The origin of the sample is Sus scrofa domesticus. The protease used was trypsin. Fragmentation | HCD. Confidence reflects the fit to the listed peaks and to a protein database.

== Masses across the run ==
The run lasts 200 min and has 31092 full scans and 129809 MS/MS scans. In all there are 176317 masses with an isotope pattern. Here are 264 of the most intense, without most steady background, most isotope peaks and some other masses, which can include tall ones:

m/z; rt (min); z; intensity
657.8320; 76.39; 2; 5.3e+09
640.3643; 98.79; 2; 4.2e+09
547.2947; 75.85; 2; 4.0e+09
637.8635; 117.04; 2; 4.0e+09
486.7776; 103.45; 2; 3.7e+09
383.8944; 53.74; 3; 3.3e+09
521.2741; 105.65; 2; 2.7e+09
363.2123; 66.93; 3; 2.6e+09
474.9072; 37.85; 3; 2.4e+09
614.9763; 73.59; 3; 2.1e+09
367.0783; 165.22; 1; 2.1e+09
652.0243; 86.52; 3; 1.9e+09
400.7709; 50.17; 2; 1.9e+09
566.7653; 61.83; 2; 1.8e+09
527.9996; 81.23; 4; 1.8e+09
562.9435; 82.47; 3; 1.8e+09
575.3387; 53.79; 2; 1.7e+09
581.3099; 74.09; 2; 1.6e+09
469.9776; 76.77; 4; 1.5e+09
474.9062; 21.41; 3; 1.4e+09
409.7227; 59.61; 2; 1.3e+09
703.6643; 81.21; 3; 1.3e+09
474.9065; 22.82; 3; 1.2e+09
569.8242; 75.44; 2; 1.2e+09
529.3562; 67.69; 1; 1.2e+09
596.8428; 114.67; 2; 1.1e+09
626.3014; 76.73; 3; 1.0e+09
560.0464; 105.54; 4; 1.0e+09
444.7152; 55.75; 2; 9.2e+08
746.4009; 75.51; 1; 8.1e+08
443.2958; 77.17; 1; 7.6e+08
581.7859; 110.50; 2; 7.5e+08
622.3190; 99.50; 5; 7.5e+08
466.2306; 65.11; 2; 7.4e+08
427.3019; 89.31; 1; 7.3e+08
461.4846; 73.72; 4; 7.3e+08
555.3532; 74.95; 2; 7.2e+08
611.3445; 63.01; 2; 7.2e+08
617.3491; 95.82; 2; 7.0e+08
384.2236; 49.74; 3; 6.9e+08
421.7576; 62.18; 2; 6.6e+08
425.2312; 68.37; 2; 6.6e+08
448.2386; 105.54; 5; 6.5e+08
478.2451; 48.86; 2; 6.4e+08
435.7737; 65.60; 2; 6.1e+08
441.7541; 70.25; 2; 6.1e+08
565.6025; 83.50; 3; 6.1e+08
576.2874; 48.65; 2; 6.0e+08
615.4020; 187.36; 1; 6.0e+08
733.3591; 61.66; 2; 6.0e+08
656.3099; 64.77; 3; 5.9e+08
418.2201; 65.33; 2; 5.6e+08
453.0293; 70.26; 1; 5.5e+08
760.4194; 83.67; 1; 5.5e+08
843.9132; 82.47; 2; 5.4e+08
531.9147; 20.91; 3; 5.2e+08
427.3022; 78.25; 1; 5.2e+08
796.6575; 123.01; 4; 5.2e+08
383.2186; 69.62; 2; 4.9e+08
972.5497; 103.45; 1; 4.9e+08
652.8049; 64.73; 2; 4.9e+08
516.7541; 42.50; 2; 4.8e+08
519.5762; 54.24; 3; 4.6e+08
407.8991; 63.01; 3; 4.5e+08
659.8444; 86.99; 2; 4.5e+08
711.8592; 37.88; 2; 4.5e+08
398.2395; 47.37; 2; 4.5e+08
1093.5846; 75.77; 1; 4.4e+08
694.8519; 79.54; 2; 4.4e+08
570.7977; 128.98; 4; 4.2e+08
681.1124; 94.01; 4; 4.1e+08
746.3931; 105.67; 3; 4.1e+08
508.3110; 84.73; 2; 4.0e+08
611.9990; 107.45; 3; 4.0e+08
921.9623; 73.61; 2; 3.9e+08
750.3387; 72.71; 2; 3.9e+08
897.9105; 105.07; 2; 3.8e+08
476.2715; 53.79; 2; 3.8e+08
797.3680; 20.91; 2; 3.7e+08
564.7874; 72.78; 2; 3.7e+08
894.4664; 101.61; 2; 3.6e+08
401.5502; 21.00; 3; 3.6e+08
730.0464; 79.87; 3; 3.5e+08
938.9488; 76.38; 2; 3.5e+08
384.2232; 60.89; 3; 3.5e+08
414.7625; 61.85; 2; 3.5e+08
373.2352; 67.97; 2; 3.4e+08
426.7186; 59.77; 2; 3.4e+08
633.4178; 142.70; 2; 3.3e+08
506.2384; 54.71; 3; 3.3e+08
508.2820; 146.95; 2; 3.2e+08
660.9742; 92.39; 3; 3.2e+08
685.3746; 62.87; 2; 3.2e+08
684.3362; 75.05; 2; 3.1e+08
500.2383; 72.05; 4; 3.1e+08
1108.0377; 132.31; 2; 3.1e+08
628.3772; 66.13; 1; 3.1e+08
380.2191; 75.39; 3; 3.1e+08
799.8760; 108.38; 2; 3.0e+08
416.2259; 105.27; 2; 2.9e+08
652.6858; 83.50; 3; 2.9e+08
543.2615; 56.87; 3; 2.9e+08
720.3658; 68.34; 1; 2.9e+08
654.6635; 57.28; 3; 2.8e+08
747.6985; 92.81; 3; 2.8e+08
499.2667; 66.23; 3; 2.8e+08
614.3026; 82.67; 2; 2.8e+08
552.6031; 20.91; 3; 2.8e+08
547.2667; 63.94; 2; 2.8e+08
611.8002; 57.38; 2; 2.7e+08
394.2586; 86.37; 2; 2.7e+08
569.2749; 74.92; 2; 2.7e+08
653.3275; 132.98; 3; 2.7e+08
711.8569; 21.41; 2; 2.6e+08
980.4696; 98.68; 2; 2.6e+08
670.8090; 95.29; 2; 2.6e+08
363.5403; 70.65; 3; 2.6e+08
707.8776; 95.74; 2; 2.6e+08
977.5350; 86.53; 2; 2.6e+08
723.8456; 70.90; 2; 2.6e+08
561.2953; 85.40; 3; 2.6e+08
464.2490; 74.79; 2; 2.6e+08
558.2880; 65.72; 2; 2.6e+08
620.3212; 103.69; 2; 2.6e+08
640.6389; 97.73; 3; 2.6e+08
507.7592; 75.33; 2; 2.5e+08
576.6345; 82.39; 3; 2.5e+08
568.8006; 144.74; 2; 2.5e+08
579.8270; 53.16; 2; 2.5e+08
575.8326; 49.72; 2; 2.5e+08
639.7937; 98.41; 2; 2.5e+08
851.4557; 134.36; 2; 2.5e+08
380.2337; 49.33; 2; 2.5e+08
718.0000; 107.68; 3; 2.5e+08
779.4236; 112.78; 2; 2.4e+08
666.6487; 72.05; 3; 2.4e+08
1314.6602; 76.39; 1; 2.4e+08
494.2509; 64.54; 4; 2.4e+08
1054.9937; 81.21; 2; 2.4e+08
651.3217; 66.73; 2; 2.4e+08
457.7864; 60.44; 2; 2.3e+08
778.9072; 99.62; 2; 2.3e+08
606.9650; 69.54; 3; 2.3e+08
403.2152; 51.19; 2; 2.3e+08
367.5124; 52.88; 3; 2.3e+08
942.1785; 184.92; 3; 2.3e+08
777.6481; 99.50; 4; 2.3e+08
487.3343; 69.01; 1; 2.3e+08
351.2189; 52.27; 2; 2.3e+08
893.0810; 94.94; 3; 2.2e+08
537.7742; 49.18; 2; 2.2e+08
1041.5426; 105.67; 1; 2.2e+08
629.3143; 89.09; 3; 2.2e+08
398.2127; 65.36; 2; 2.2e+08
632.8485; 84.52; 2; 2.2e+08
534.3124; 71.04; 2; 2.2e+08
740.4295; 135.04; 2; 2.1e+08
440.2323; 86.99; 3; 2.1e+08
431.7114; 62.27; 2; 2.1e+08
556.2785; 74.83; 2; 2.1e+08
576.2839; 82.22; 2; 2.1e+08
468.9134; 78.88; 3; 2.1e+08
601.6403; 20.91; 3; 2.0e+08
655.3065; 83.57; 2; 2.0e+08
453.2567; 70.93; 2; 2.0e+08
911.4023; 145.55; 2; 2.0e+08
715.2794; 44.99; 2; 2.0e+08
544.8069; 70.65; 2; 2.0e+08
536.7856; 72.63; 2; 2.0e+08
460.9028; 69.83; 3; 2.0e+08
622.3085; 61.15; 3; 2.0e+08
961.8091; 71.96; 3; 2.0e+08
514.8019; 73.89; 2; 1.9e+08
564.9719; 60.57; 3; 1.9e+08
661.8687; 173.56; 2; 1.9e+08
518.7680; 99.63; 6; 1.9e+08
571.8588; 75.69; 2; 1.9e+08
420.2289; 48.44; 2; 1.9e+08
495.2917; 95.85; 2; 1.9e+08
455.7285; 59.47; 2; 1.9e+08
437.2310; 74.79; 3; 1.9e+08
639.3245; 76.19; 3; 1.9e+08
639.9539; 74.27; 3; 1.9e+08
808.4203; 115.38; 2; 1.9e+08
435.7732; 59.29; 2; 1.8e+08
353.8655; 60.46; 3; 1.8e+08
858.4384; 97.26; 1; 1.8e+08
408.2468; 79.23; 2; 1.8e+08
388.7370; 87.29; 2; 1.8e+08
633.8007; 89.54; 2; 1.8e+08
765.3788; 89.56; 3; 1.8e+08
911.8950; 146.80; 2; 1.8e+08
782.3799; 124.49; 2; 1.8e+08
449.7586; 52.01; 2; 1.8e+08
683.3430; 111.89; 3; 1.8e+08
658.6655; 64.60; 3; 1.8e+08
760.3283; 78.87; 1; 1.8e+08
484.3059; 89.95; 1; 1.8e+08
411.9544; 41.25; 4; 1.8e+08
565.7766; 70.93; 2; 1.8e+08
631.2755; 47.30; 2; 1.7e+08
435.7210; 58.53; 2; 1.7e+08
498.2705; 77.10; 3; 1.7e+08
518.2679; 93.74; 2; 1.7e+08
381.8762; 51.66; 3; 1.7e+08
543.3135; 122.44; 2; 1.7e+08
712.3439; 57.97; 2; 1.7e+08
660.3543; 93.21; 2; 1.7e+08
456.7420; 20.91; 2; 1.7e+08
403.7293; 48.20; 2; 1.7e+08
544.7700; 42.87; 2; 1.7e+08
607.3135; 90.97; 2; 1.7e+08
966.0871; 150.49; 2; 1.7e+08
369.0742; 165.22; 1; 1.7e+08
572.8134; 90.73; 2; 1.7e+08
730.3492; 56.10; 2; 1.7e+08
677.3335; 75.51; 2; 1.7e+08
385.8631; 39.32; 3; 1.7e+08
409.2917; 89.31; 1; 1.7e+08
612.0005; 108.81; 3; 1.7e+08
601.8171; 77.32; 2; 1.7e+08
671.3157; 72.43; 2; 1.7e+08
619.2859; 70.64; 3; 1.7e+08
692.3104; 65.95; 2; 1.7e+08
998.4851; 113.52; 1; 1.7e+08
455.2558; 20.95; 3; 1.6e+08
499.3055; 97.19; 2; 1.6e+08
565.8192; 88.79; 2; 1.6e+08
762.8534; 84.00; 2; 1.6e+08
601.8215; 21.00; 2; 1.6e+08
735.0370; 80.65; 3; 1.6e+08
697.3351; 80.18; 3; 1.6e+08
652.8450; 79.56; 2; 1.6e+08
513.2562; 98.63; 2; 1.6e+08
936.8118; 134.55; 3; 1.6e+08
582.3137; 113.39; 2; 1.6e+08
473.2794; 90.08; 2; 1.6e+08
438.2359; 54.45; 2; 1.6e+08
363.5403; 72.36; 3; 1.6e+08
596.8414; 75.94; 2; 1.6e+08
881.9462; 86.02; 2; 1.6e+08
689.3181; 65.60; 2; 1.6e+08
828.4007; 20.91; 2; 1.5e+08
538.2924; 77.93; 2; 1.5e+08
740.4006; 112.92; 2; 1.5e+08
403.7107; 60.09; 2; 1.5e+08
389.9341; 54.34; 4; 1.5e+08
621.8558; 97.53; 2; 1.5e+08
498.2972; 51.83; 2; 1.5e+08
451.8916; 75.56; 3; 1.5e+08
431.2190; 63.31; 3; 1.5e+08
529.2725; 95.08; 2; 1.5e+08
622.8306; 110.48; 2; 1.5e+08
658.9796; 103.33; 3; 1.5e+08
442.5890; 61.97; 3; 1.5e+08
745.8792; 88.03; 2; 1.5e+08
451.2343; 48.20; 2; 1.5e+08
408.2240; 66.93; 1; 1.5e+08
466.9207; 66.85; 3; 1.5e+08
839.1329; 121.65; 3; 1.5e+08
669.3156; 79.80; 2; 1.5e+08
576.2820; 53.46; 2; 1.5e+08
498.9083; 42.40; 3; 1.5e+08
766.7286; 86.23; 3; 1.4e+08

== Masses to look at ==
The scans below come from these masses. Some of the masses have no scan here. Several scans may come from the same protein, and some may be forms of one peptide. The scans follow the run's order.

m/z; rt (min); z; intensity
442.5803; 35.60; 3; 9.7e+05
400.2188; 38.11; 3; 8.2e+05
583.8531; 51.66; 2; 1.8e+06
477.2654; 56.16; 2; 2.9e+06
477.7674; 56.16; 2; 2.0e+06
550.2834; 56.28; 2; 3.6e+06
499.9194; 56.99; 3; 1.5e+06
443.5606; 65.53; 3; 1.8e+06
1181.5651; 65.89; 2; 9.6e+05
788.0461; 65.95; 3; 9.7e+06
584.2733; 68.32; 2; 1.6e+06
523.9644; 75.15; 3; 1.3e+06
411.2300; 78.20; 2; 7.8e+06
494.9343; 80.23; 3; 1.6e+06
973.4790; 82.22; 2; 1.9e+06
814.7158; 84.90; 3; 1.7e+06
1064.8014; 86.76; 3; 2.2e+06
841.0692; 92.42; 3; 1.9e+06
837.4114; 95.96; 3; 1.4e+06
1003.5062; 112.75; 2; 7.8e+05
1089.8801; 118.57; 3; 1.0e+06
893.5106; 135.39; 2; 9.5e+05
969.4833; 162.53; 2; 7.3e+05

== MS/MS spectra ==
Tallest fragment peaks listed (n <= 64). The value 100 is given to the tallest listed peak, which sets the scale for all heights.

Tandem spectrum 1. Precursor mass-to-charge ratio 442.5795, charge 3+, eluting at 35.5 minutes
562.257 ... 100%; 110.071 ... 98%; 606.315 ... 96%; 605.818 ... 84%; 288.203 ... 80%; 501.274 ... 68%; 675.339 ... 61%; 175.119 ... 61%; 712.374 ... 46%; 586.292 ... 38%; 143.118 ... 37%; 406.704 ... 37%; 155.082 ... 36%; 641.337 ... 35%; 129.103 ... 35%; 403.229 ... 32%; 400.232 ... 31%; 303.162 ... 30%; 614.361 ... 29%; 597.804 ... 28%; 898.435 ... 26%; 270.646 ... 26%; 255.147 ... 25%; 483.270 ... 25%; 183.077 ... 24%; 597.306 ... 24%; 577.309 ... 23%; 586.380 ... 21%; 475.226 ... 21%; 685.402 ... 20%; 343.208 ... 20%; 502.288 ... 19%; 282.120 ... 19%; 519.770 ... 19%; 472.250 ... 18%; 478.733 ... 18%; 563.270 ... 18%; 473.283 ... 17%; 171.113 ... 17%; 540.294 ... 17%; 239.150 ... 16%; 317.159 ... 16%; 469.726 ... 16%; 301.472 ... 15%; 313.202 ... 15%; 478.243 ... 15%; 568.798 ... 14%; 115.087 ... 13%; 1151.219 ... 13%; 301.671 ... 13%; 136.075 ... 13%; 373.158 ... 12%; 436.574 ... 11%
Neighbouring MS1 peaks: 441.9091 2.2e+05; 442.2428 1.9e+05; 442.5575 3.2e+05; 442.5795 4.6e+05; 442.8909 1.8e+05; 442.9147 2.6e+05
Matched peaks: y(1) +R (175.119) | y(2) +L (288.203) | y(3) +D (403.229) | y(4) +H (540.294) | y(4)++ (270.646) | y(5) +T (641.337) | y(6) +A (712.374) | b(4) (400.232) | b(5) +T (501.274) | b(6) +I (614.361) | b(7) +A (685.402) | b(7)++ (343.208) | b(10)++ +THD (519.770) | b(5)-H2O (483.270) | a(5) (473.283) | precursor-H2O+++ (436.574) | Imm-H (110.071)
Top candidate: RTAATIATHDLR 0.99
From: Leucine-rich repeat-containing protein 47 (LRRC47, A0A8D1DM62)

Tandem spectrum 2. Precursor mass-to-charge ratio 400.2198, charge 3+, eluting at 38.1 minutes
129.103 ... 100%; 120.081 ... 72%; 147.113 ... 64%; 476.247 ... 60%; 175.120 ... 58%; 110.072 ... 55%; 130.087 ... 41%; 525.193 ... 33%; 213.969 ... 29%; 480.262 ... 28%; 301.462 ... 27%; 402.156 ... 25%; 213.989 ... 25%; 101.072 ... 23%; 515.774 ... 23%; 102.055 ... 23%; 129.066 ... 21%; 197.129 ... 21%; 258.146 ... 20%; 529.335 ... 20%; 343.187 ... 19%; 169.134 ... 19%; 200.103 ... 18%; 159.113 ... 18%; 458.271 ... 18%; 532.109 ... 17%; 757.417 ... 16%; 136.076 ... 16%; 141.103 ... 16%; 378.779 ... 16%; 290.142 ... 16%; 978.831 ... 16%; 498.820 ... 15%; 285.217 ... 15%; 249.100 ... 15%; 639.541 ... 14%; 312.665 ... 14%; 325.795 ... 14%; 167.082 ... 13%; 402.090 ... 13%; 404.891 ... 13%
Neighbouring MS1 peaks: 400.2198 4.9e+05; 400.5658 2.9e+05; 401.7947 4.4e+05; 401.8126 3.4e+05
Matched peaks: none
Top candidate: unidentified

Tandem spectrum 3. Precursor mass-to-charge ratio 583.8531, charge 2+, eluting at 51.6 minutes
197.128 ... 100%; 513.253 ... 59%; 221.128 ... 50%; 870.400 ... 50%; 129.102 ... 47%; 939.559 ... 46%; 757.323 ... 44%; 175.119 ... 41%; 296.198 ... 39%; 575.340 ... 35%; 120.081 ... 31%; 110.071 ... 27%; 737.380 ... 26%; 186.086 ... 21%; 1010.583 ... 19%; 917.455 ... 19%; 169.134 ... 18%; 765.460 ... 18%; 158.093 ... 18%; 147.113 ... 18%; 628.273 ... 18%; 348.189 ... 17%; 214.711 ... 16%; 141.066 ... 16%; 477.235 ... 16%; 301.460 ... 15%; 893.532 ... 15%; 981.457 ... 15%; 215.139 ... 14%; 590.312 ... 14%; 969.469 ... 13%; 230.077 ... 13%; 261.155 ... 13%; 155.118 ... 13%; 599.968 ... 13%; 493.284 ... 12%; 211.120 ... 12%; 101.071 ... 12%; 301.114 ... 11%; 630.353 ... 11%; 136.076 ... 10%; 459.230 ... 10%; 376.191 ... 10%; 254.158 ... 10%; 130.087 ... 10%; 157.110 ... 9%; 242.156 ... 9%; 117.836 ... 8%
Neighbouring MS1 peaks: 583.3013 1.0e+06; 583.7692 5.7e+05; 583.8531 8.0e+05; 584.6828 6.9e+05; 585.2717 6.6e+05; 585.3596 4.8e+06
Matched peaks: y(1) +R (175.119) | y(5) (630.353) | y(8) +PLV (939.559) | y(9) +A (1010.583) | b(7) (765.460) | b(8) +Q (893.532) | y(1)-H2O (157.110) | y(1)-NH3 (158.093) | b(2)-NH3 (211.120) | precursor-NH3++ (575.340) | Imm-Q (101.071)
Top candidate: RAPLVVEQVR 0.99
From: Leucine-rich repeat-containing protein 47 (LRRC47, A0A8D1DM62)

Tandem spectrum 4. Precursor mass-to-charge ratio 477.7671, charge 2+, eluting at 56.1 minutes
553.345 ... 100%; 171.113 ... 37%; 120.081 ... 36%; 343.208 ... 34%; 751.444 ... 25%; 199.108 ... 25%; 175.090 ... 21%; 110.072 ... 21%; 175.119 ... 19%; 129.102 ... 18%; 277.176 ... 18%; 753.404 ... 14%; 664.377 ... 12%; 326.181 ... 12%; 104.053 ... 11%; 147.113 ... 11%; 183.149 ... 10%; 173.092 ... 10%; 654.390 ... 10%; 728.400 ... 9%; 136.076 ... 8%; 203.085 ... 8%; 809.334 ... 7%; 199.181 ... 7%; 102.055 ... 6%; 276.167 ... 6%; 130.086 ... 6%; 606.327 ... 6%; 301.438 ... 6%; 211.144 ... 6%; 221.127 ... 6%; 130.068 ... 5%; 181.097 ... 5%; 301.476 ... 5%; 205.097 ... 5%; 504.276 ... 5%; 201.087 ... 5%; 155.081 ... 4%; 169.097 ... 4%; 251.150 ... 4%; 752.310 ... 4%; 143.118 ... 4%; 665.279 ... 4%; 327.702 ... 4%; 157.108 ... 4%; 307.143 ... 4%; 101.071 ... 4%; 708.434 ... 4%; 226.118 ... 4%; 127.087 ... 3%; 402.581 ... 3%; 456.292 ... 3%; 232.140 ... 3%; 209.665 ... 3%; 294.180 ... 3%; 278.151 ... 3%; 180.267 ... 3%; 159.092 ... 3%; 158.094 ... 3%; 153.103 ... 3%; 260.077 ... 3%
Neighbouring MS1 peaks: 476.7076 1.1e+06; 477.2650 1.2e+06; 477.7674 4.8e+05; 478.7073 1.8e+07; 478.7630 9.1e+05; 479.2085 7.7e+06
Matched peaks: y(1) +R (175.119) | y(3) +PA (343.208) | y(4) +I (456.292) | y(5) +P (553.345) | y(5)++ (277.176) | y(6) +T (654.390) | y(6)++ (327.702) | y(7) +P (751.444) | b(2) +MA (203.085) | y(1)-H2O (157.108) | y(1)-NH3 (158.094) | y(3)-NH3 (326.181) | a(2) (175.090) | int(AP) (169.097) | int(PT-CO) (171.113) | int(PT-H2O) (181.097) | int(PI-CO) (183.149) | int(PT) (199.108) | int(PI) (211.144) | Imm-M (104.053)
Top candidate: MAPTPIPAR picked at isotope +1 0.99
From: Drebrin (A0A8D1ZZX2)

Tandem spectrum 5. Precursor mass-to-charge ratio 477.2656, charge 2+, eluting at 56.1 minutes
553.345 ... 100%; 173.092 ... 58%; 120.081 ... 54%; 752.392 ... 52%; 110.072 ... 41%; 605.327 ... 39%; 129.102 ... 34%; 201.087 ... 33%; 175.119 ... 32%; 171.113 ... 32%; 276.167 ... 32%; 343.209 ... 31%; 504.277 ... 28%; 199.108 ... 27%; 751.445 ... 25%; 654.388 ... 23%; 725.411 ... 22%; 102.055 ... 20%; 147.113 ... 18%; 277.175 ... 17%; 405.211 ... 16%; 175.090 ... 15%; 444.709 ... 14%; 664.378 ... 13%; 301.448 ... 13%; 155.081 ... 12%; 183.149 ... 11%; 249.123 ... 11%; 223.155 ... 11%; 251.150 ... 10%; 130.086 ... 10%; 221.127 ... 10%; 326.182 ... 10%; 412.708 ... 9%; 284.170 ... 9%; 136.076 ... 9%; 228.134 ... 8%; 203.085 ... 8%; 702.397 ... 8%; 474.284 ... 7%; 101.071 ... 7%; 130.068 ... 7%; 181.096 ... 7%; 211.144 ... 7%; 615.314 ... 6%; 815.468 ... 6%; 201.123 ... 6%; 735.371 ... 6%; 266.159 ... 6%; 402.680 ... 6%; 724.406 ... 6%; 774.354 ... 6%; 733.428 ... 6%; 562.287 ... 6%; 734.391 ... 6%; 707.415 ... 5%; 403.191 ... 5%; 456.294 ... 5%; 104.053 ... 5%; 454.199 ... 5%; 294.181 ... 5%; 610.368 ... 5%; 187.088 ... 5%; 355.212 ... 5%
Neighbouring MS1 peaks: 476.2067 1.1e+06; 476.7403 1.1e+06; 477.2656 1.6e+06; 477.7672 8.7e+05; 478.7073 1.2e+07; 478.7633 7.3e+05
Matched peaks: y(1) +R (175.119) | y(3) +PA (343.209) | y(4) +I (456.294) | y(5) +P (553.345) | y(5)++ (277.175) | y(6) +T (654.388) | y(7) +P (751.445) | b(2) +MA (203.085) | y(3)-NH3 (326.182) | y(7)-H2O (733.428) | a(2) (175.090) | Imm-M (104.053)
Top candidate: MAPTPIPAR 0.99
From: Drebrin (A0A8D1ZZX2)
Further peaks fit a co-eluting peptide: AEFTVETR (2+, m/z 476.74): b(2) (201.087) | y(2) (276.167) | y(3) (405.211) | y(4) (504.277) | y(5) (605.327) | y(6) (752.392)

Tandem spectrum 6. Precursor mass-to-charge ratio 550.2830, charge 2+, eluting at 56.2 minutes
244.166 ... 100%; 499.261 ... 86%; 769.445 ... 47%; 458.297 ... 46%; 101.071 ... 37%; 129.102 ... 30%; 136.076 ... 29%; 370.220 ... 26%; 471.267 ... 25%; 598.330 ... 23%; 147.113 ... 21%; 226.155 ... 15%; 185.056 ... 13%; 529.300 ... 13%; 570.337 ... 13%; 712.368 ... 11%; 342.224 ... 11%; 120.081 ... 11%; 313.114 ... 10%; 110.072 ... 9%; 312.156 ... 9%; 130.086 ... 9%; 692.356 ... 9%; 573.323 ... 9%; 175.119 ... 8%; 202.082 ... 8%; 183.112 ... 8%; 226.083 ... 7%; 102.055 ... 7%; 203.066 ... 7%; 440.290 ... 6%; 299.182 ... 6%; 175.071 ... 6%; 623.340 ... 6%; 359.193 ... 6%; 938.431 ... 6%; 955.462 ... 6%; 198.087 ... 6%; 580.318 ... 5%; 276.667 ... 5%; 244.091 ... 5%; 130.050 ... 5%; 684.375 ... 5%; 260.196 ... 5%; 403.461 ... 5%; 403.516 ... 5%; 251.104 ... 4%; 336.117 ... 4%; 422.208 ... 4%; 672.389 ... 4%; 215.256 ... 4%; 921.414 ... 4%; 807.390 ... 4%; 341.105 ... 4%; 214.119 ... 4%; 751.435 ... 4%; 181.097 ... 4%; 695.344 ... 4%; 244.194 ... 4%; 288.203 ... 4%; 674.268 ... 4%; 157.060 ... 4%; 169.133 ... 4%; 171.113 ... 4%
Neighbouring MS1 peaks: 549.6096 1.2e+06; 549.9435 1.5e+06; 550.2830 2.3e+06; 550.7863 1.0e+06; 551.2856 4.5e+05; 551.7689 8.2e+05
Matched peaks: y(1) +K (147.113) | y(2) +L (260.196) | y(4) +PT (458.297) | y(5) +D (573.323) | y(6) +V (672.389) | y(7) +P (769.445) | b(2) +DS (203.066) | y(1)-H2O (129.102) | y(1)-NH3 (130.086) | y(4)-H2O (440.290) | y(7)-H2O (751.435) | b(2)-H2O (185.056) | b(3)-H2O (313.114) | a(2) (175.071) | int(PVD) (312.156) | int(PVDPTL) (623.340) | Imm-Q (101.071)
Top candidate: DSQPVDPTLK 0.99
From: glutathione transferase (LOC100153094, A0A4X1V1P3)

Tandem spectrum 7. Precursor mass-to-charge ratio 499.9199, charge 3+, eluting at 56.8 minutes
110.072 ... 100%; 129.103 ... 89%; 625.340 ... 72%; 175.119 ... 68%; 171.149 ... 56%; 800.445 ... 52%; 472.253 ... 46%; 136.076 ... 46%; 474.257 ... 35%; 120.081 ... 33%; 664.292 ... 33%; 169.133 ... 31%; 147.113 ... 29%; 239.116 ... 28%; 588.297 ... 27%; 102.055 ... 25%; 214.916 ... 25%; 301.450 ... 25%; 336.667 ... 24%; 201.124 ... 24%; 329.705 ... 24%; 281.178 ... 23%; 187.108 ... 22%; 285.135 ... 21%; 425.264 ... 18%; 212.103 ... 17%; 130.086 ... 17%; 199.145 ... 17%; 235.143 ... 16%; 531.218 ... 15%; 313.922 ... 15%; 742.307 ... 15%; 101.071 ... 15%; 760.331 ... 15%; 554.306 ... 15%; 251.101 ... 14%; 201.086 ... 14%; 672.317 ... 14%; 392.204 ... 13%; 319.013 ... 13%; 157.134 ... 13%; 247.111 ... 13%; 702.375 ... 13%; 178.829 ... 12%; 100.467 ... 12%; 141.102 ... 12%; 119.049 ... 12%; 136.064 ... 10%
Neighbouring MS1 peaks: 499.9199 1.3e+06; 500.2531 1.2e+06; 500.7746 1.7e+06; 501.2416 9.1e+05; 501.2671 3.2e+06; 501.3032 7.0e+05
Matched peaks: y(1) +R (175.119) | y(3) +LH (425.264) | y(4) +E (554.306) | y(5) +A (625.340) | b(2) +TH (239.116) | b(4) +YE (531.218) | b(6) +QT (760.331) | b(6)-H2O (742.307) | Imm-Q (101.071) | Imm-E (102.055) | Imm-H (110.072) | Imm-Y (136.076)
Top candidate: THYEQTLAELHR 0.99
From: Protein kinase C and casein kinase substrate in neurons 3 (PACSIN3, A0A4X1VLI6)

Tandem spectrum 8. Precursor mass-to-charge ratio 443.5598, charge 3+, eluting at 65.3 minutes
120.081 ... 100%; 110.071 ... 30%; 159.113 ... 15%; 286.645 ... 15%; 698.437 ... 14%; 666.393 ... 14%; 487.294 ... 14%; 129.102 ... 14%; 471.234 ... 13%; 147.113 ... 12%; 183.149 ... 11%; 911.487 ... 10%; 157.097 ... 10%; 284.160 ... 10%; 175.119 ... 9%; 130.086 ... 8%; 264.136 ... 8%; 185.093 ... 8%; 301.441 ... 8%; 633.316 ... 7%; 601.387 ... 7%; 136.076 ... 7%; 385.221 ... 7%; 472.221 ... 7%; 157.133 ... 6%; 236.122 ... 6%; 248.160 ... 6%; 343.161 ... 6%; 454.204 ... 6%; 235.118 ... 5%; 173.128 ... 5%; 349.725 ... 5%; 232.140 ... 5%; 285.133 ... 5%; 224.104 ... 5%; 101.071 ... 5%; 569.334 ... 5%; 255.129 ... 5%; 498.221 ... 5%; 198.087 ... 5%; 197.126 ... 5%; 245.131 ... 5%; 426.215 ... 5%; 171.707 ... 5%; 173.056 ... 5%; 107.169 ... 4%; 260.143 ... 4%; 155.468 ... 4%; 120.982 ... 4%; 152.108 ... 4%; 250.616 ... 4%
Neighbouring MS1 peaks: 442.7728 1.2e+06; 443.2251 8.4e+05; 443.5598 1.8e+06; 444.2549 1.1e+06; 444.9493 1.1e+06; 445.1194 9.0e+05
Matched peaks: y(1) +K (147.113) | y(2) +T (248.160) | y(3) +H (385.221) | y(5) +AL (569.334) | y(6) +P (666.393) | y(9) +SGT (911.487) | b(2) +DG (173.056) | y(1)-H2O (129.102) | y(1)-NH3 (130.086) | int(PS-CO) (157.097) | int(PS) (185.093) | int(PSGT) (343.161) | Imm-H (110.071) | Imm-F (120.081)
Top candidate: DGFPSGTPALHTK picked at isotope +1 0.99
From: non-specific serine/threonine protein kinase (PAK2, A0A8D0X439)

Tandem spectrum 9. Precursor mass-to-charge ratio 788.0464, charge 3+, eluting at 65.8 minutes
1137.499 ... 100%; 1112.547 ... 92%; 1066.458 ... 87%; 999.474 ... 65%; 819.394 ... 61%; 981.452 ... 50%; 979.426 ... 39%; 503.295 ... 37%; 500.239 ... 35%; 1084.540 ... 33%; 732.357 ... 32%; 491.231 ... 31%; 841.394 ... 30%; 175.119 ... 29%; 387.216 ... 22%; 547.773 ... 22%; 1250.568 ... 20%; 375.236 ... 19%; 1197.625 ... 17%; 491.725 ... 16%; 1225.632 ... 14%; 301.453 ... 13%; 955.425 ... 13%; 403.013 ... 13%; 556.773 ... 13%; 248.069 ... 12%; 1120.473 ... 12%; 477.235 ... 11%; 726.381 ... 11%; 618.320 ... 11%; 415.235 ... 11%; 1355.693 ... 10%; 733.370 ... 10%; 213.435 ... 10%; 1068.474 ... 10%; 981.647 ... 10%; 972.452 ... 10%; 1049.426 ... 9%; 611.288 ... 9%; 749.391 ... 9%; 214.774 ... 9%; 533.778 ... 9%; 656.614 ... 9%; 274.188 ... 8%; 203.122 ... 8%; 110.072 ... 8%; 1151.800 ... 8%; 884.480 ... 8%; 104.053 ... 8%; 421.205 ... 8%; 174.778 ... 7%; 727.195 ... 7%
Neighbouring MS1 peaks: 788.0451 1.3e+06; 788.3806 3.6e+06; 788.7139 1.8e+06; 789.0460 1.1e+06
Matched peaks: y(1) +R (175.119) | y(2) +V (274.188) | y(3) +T (375.236) | y(4) +Q (503.295) | y(5) +D (618.320) | y(6) +N (732.357) | y(7) +S (819.394) | y(8) +C[Carbamidomethyl] (979.426) | y(9) +S (1066.458) | y(10) +A (1137.499) | y(11) +I (1250.568) | b(3) +MVR (387.216) | b(6) +PNQ (726.381) | b(7) +D (841.394) | b(7)++ (421.205) | b(9) +GT (999.474) | b(9)++ (500.239) | b(10) +L (1112.547) | b(10)++ (556.773) | b(11) +I (1225.632) | y(9)-NH3 (1049.426) | y(10)-NH3 (1120.473) | b(9)-H2O (981.452) | b(9)-H2O++ (491.231) | b(9)-NH3++ (491.725) | b(10)-H2O++ (547.773) | a(2) (203.122) | int(SC[Carbamidomethyl]) (248.069) | Imm-M (104.053)
Top candidate: MVRPNQDGTLIASC[Carbamidomethyl]SNDQTVR 0.99
From: Platelet-activating factor acetylhydrolase IB subunit alpha (PAFAH1B1, Q9GL51)

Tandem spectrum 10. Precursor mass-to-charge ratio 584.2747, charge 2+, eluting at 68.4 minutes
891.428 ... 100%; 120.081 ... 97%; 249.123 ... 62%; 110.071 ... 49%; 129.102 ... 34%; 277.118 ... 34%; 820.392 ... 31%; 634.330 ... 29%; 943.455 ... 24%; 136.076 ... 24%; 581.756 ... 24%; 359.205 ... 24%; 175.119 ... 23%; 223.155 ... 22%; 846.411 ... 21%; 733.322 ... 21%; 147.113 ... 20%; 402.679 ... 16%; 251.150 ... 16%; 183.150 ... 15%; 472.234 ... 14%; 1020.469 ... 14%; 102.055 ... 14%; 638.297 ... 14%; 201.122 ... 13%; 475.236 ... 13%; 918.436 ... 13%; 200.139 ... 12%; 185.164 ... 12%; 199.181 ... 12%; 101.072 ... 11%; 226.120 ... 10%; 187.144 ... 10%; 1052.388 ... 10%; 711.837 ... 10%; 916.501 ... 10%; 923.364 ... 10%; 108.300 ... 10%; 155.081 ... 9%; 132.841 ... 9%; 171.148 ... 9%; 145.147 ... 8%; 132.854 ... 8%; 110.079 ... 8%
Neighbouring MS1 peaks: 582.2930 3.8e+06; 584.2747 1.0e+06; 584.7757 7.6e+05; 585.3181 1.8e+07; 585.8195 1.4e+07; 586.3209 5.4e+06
Matched peaks: y(1) +R (175.119) | y(3) +PS (359.205) | y(5) +FQ (634.330) | y(7) +GE (820.392) | y(8) +A (891.428) | y(9) +E (1020.469) | b(2) +FE (277.118) | a(2) (249.123) | int(QP) (226.120) | Imm-Q (101.072) | Imm-E (102.055) | Imm-F (120.081)
Top candidate: FEAGEFQPSR 0.99
From: Cytochrome c oxidase assembly factor 6 homolog (A0A480LW62)

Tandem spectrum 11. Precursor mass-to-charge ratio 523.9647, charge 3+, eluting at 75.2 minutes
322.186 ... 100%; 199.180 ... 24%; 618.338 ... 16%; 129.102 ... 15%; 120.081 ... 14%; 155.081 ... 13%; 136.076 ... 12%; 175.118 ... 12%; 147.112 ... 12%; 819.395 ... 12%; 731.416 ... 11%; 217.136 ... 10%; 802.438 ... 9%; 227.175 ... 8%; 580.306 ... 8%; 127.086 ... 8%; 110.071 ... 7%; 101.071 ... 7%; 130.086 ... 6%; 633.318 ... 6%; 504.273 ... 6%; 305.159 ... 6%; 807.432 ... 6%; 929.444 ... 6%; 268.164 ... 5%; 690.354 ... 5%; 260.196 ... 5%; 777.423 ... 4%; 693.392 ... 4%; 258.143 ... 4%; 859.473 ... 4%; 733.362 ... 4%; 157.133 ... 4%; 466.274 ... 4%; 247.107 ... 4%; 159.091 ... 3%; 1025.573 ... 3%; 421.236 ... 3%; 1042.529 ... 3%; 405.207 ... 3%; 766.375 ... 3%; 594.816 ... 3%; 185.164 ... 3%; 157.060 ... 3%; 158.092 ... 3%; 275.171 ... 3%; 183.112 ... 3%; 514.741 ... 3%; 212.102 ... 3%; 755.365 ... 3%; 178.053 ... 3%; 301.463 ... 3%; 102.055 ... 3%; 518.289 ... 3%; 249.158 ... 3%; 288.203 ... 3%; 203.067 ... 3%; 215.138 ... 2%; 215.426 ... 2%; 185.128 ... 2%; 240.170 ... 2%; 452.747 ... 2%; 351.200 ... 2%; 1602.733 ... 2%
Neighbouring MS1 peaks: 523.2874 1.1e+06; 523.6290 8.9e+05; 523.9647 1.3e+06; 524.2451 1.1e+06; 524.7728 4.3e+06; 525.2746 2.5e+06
Matched peaks: y(1) +K (147.112) | y(2) +L (260.196) | y(9) (1025.573) | y(10)++ +Y (594.816) | b(2) +GP (155.081) | b(3) +L (268.164) | y(1)-H2O (129.102) | y(1)-NH3 (130.086) | a(2) (127.086) | a(3) (240.170) | Imm-Q (101.071) | Imm-Y (136.076)
Top candidate: GPLLYTARPPQDLK picked at isotope +1 0.90
From: Leucine-rich repeat-containing protein 47 (LRRC47, A0A8D1DM62)

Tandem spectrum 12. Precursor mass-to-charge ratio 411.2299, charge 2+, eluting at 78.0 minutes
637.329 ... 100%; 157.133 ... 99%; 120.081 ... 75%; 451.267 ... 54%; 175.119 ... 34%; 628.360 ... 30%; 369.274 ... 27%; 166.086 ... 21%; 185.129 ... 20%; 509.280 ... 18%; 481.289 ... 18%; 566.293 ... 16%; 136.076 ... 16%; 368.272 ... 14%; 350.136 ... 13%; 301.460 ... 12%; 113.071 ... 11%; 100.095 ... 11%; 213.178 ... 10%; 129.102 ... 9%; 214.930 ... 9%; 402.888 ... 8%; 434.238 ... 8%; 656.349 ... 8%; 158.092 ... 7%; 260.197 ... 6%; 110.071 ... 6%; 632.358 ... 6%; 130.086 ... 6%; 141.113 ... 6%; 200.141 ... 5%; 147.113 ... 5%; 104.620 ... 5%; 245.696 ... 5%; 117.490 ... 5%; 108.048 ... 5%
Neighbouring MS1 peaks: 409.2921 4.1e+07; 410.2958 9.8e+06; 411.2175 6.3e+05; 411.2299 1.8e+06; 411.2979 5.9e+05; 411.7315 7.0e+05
Matched peaks: y(1) +R (175.119) | y(3) +YL (451.267) | y(4) +D (566.293) | y(5) +A (637.329) | b(2) +AI (185.129) | y(1)-NH3 (158.092) | y(3)-NH3 (434.238) | a(2) (157.133) | int(ADY) (350.136) | Imm-Y (136.076)
Top candidate: AIADYLR 0.40; or ALADYIR 0.40
From: Platelet-activating factor acetylhydrolase IB subunit alpha (PAFAH1B1, Q9GL51), if the peptide is right

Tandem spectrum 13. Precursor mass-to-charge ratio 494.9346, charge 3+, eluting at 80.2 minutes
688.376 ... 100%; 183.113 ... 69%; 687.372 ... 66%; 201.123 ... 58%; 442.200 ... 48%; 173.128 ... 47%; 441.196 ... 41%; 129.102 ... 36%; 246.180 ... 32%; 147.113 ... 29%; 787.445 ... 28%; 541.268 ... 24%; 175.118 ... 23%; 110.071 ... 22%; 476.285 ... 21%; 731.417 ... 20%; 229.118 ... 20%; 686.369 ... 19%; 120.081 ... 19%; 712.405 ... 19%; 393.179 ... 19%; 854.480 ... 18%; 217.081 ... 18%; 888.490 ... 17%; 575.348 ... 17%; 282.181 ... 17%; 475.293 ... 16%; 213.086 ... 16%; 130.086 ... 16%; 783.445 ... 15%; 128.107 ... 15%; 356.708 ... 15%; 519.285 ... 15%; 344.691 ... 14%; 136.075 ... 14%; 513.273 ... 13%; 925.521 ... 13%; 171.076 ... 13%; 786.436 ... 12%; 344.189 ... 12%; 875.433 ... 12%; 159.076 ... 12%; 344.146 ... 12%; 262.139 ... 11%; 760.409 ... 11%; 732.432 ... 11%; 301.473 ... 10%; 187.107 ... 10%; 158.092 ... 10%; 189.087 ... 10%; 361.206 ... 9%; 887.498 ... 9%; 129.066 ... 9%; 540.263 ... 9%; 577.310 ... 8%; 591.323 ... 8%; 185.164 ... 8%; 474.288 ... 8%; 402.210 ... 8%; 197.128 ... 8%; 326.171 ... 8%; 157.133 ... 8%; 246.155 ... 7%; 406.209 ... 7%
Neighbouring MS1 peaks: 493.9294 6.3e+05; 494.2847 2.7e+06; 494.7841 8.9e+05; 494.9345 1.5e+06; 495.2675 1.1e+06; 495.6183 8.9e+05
Matched peaks: y(1) +R (175.118) | y(4) +TVT (476.285) | y(5) +V (575.348) | y(6) +H (712.405) | y(6)++ (356.708) | y(7) +A (783.445) | y(8) +A (854.480) | y(9) +A (925.521) | y(11)++ +DL (577.310) | b(2) +TD (217.081) | y(1)-NH3 (158.092) | b(5)-H2O (540.263) | a(2) (189.087) | Imm-H (110.071)
Top candidate: TDLDLAAAHVTVTR 0.99
From: Leucine-rich repeat-containing protein 47 (LRRC47, A0A8D1DM62)

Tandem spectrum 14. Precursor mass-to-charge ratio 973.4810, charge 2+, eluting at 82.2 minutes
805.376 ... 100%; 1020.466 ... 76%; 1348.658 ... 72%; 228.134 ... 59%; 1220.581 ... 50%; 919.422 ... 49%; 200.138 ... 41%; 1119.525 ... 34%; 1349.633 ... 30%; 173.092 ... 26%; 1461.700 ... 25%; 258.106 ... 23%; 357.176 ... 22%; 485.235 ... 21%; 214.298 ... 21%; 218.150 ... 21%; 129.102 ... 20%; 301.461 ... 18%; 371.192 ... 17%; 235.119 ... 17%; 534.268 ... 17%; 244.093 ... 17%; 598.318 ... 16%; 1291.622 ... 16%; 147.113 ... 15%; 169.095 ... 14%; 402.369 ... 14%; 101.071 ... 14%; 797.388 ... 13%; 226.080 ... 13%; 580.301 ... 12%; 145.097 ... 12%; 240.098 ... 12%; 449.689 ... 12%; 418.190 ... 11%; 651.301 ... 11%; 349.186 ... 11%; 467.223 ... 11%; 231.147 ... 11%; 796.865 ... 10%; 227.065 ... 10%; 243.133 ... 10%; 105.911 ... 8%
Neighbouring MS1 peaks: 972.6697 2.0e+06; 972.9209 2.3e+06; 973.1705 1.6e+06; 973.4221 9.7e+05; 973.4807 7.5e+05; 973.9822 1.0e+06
Matched peaks: y(3) +SSR (349.186) | y(7) (651.301) | y(9) +PG (805.376) | y(10) +N (919.422) | y(11) +T (1020.466) | y(12) +V (1119.525) | y(13) +T (1220.581) | y(14) +A (1291.622) | y(15) +G (1348.658) | b(2) +NL (228.134) | b(3) +E (357.176) | b(4) +Q (485.235) | b(5) +L (598.318) | b(4)-H2O (467.223) | b(5)-H2O (580.301) | a(2) (200.138) | int(AT-CO) (145.097) | int(AT) (173.092) | int(EQ-H2O) (240.098) | int(LE) (243.133) | int(EQ) (258.106) | int(LEQ) (371.192) | Imm-Q (101.071)
Top candidate: NLEQLGATVTNPGGSGTSSR 0.99
From: Syntaxin-binding protein 1 (A0A480K7E6)

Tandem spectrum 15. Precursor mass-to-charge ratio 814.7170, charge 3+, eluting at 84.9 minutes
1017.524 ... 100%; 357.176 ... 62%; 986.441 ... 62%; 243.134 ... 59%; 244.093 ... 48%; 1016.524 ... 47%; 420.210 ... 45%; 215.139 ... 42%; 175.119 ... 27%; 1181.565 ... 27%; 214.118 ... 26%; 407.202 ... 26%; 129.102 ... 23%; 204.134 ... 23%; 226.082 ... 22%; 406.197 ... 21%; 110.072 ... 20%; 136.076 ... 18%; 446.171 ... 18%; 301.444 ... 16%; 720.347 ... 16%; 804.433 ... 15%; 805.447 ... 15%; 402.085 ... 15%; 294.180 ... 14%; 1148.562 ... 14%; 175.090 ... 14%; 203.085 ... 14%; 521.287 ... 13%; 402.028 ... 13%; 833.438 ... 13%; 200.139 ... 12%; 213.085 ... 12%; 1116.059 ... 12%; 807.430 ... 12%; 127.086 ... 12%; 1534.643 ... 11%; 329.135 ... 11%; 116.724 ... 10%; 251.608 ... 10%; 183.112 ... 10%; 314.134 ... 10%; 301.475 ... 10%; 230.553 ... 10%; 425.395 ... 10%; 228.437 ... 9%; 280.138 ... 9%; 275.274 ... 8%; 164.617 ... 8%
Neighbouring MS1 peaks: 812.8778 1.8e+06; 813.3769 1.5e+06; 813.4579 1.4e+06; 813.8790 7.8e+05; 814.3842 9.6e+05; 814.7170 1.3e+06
Matched peaks: y(2) +GK (204.134) | y(4) +SE (420.210) | y(7) +NSV (720.347) | y(8) +I (833.438) | y(11) +TVD (1148.562) | y(18)++ (986.441) | b(2) +LE (243.134) | b(3) +N (357.176) | y(1)-H2O (129.102) | a(2) (215.139) | int(PDT) (314.134) | Imm-H (110.072)
Top candidate: LENLPDTEDHETVDINSVSEGK picked at isotope +1 0.90
From: non-specific serine/threonine protein kinase (SLK, A0A4X1TJZ9)

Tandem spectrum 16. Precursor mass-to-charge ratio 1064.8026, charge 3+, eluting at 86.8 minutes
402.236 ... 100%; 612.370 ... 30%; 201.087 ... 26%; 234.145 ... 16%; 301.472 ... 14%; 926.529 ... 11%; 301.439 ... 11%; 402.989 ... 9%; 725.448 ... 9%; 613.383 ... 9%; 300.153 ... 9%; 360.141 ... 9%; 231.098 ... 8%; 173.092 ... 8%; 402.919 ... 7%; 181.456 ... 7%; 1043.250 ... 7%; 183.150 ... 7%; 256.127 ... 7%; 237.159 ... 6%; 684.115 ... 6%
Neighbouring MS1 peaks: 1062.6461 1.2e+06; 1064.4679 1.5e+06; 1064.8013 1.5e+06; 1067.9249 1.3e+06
Matched peaks: y(2) +SK (234.145) | y(4) +PA (402.236) | y(6) +PI (612.370) | y(7) +L (725.448) | y(9) +NS (926.529) | b(2) +AE (201.087) | b(3) +V (300.153) | a(2) (173.092) | int(TE) (231.098) | int(PAS) (256.127) | int(TEE) (360.141)
Top candidate: AEVTEEVEDGKEDDDDEETENSLPIPASK picked at isotope +2 0.90
From: non-specific serine/threonine protein kinase (SLK, A0A4X1TJZ9)

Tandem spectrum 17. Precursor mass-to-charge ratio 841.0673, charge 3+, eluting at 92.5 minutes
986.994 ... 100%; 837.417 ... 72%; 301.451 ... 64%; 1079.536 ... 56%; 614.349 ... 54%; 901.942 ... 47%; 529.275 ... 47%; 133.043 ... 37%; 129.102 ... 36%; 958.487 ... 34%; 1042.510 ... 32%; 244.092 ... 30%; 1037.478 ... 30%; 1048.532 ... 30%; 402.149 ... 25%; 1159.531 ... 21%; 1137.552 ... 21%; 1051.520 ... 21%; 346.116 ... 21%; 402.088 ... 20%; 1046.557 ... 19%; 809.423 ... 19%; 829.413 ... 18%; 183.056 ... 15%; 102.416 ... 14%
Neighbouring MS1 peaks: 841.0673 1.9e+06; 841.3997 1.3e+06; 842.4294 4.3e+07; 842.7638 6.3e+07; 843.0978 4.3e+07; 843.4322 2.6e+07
Matched peaks: y(4) (529.275) | y(9) (1048.532) | y(14)++ (837.417) | y(15)++ +E (901.942) | y(16)++ +L (958.487) | y(17)++ +G (986.994) | y(19)++ +GQ (1079.536) | y(20)++ +C[Carbamidomethyl] (1159.531) | y(18)-NH3++ (1042.510) | b(4)-H2O (402.149) | int(C[Carbamidomethyl]GQ) (346.116) | Imm-C(cam) (133.043)
Top candidate: TTC[Carbamidomethyl]GQGLEGPWERPPPLDEPQR picked at isotope +1 0.90
From: Protein phosphatase 1 regulatory subunit 1B (A0A8D0WZW3)

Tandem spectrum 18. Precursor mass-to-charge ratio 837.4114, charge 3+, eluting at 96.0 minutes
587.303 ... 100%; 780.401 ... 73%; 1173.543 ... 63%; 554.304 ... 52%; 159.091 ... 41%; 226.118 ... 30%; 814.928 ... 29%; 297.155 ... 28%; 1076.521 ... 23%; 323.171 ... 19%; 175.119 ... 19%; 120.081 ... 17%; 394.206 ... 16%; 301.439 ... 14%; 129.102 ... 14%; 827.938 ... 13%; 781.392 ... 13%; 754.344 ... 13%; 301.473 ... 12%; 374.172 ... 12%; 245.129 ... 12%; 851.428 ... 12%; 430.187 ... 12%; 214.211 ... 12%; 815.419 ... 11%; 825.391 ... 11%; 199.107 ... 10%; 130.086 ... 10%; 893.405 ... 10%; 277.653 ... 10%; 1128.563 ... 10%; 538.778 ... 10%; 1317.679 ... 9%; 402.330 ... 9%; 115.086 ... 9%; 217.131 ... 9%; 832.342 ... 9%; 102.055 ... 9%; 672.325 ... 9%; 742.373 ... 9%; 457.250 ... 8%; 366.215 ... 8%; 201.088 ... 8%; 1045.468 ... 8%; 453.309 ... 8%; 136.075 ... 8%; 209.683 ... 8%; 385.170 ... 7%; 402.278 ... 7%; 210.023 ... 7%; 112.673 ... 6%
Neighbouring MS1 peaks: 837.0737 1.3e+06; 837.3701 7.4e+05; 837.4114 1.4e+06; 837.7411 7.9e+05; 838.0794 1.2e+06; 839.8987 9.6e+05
Matched peaks: y(1) +R (175.119) | y(4) +PQG (457.250) | y(5) +P (554.304) | y(5)++ (277.653) | y(7) +PE (780.401) | y(8) +A (851.428) | y(10)++ +PQ (538.778) | y(11)++ +P (587.303) | b(2) +EA (201.088) | b(7) (754.344) | b(8) +A (825.391) | a(1) (102.055) | int(PQ) (226.118) | int(APQ) (297.155) | int(PPQ) (323.171) | int(PPQA) (394.206) | Imm-W (159.091)
Top candidate: EAAPQAWAGPVEEPPQAPEPPQGR picked at isotope +1 0.90
From: Drebrin (A0A8D1ZZX2)

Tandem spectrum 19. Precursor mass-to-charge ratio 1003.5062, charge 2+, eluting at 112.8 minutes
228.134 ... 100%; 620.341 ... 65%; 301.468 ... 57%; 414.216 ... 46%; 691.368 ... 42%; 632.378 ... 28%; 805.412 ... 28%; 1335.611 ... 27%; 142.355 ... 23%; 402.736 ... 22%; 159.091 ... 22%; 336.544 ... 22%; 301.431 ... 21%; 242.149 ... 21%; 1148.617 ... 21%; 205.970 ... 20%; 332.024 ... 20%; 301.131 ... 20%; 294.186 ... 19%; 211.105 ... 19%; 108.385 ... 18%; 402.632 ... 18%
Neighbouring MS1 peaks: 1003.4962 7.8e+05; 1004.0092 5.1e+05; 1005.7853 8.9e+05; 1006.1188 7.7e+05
Matched peaks: y(2) +FK (294.186) | y(5) +PTQ (620.341) | y(6) +A (691.368) | y(7) +N (805.412) | y(11) (1335.611) | b(2) +VQ (228.134) | b(2)-NH3 (211.105) | int(QL) (242.149)
Top candidate: VQLDTIQC[Carbamidomethyl]ELNAPTQFK picked at isotope +1 0.90
From: 54 kDa nucleoporin (NUP54, A0A0B8RVN3)

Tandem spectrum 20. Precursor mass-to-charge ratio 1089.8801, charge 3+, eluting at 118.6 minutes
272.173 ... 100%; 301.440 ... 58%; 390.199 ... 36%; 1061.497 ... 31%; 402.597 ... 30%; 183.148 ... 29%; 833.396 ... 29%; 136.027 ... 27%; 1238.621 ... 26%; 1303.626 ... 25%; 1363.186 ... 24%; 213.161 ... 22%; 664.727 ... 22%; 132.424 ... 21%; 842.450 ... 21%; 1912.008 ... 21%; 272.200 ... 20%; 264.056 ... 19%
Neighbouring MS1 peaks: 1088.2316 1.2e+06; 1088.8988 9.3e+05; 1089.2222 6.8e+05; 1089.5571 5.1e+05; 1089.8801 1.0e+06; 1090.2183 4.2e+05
Matched peaks: y(3) +DQK (390.199) | y(7) (833.396) | y(9) +VE (1061.497) | y(11) +EI (1303.626) | b(2) +LV (213.161) | b(8) (842.450) | a(3) (272.200)
Top candidate: LVSKPTESPEAGGAEEGPIIEIVESNEIDQK picked at isotope +2 0.60
From: non-specific serine/threonine protein kinase (SLK, A0A4X1TJZ9), if the peptide is right

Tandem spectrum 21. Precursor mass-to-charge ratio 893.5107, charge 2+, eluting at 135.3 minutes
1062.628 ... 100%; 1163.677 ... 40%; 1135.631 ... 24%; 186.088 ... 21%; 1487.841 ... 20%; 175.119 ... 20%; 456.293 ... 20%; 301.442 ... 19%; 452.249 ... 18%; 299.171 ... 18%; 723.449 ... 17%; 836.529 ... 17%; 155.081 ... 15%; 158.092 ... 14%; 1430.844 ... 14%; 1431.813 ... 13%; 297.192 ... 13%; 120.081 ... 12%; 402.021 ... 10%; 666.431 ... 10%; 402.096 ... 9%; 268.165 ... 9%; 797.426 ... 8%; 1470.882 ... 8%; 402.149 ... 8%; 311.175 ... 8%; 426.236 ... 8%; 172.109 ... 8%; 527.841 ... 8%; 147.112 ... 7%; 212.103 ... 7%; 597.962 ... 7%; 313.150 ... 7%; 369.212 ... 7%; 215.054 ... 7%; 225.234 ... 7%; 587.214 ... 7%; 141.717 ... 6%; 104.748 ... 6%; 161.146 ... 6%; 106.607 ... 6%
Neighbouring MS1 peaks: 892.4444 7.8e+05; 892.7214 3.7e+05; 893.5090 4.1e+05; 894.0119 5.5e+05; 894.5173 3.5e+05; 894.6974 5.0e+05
Matched peaks: y(1) +R (175.119) | y(4) +PAL (456.293) | y(6) +PL (666.431) | y(7) +G (723.449) | y(8) +L (836.529) | y(10) +PE (1062.628) | y(11) +T (1163.677) | y(14) +PGL (1430.844) | y(15) +G (1487.841) | b(2) +NA (186.088) | b(3) +L (299.171) | a(2) (158.092) | int(GP) (155.081) | int(GPG) (212.103) | int(LGP) (268.165) | int(PGLT) (369.212)
Top candidate: NALGPGLTPELGPLPALR 0.99
From: Leucine-rich repeat-containing protein 47 (LRRC47, A0A8D1DM62)

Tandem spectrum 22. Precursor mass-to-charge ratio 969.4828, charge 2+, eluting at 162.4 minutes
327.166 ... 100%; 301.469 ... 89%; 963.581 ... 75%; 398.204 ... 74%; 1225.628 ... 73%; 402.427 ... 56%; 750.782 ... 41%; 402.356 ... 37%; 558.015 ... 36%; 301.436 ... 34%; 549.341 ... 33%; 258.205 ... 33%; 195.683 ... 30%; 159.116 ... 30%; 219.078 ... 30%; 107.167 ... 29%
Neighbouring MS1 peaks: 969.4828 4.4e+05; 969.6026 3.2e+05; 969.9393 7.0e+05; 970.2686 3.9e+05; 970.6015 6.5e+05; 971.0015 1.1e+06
Matched peaks: y(10) (1225.628) | b(4) (327.166) | b(5) +A (398.204)
Top candidate: [Acetyl]-AAAAAVSEPWPELDLAER 0.60
From: Leucine-rich repeat-containing protein 47 (LRRC47, A0A8D1DM62), if the peptide is right

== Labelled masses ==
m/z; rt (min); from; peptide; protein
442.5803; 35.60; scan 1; RTAATIATHDLR; LRRC47
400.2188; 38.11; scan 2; not assigned; -
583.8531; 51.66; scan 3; RAPLVVEQVR; LRRC47
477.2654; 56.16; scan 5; MAPTPIPAR; Drebrin (A0A8D1ZZX2)
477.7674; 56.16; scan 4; MAPTPIPAR picked at isotope +1; Drebrin (A0A8D1ZZX2)
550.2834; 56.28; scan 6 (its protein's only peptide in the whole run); DSQPVDPTLK; glutathione transferase (A0A4X1V1P3) (rests on one peptide)
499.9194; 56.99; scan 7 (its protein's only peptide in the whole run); THYEQTLAELHR; PACSIN3 (rests on one peptide)
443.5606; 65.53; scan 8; DGFPSGTPALHTK picked at isotope +1; PAK2
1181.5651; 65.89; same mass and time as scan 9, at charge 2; MVRPNQDGTLIASC[Carbamidomethyl]SNDQTVR; PAFAH1B1
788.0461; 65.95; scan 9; MVRPNQDGTLIASC[Carbamidomethyl]SNDQTVR; PAFAH1B1
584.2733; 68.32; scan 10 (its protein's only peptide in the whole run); FEAGEFQPSR; Cytochrome c oxidase assembly factor 6 homolog (A0A480LW62) (rests on one peptide)
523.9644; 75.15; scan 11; GPLLYTARPPQDLK picked at isotope +1; LRRC47
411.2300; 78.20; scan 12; AIADYLR (only a guess); PAFAH1B1, if the peptide is right
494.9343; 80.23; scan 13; TDLDLAAAHVTVTR; LRRC47
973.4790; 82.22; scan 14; NLEQLGATVTNPGGSGTSSR; Syntaxin-binding protein 1 (A0A480K7E6)
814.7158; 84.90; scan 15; LENLPDTEDHETVDINSVSEGK picked at isotope +1; SLK
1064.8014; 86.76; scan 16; AEVTEEVEDGKEDDDDEETENSLPIPASK picked at isotope +2; SLK
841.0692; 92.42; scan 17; TTC[Carbamidomethyl]GQGLEGPWERPPPLDEPQR picked at isotope +1; Protein phosphatase 1 regulatory subunit 1B (A0A8D0WZW3)
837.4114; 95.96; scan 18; EAAPQAWAGPVEEPPQAPEPPQGR picked at isotope +1; Drebrin (A0A8D1ZZX2)
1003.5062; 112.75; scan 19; VQLDTIQC[Carbamidomethyl]ELNAPTQFK picked at isotope +1; NUP54
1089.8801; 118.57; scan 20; LVSKPTESPEAGGAEEGPIIEIVESNEIDQK picked at isotope +2 (uncertain); SLK, if the peptide is right
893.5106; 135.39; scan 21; NALGPGLTPELGPLPALR; LRRC47
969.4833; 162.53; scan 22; [Acetyl]-AAAAAVSEPWPELDLAER (uncertain); LRRC47, if the peptide is right

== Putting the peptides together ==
- Scans 1, 3, 11, 13 and 21: 5 peptides of Leucine-rich repeat-containing protein 47 (LRRC47, A0A8D1DM62). These scans cover residues 86-103, 370-381, 385-398, 545-554 and 570-583 of its 583 residues. Scan 22 may belong here too.
- Scans 4, 5 and 18: 2 peptides of Drebrin (A0A8D1ZZX2). These scans cover residues 374-382 and 441-464 of its 828 residues.
- Scans 15 and 16: 2 peptides of non-specific serine/threonine protein kinase (SLK, A0A4X1TJZ9). These scans cover residues 309-337 and 428-449 of its 1237 residues. Scan 20 may belong here too.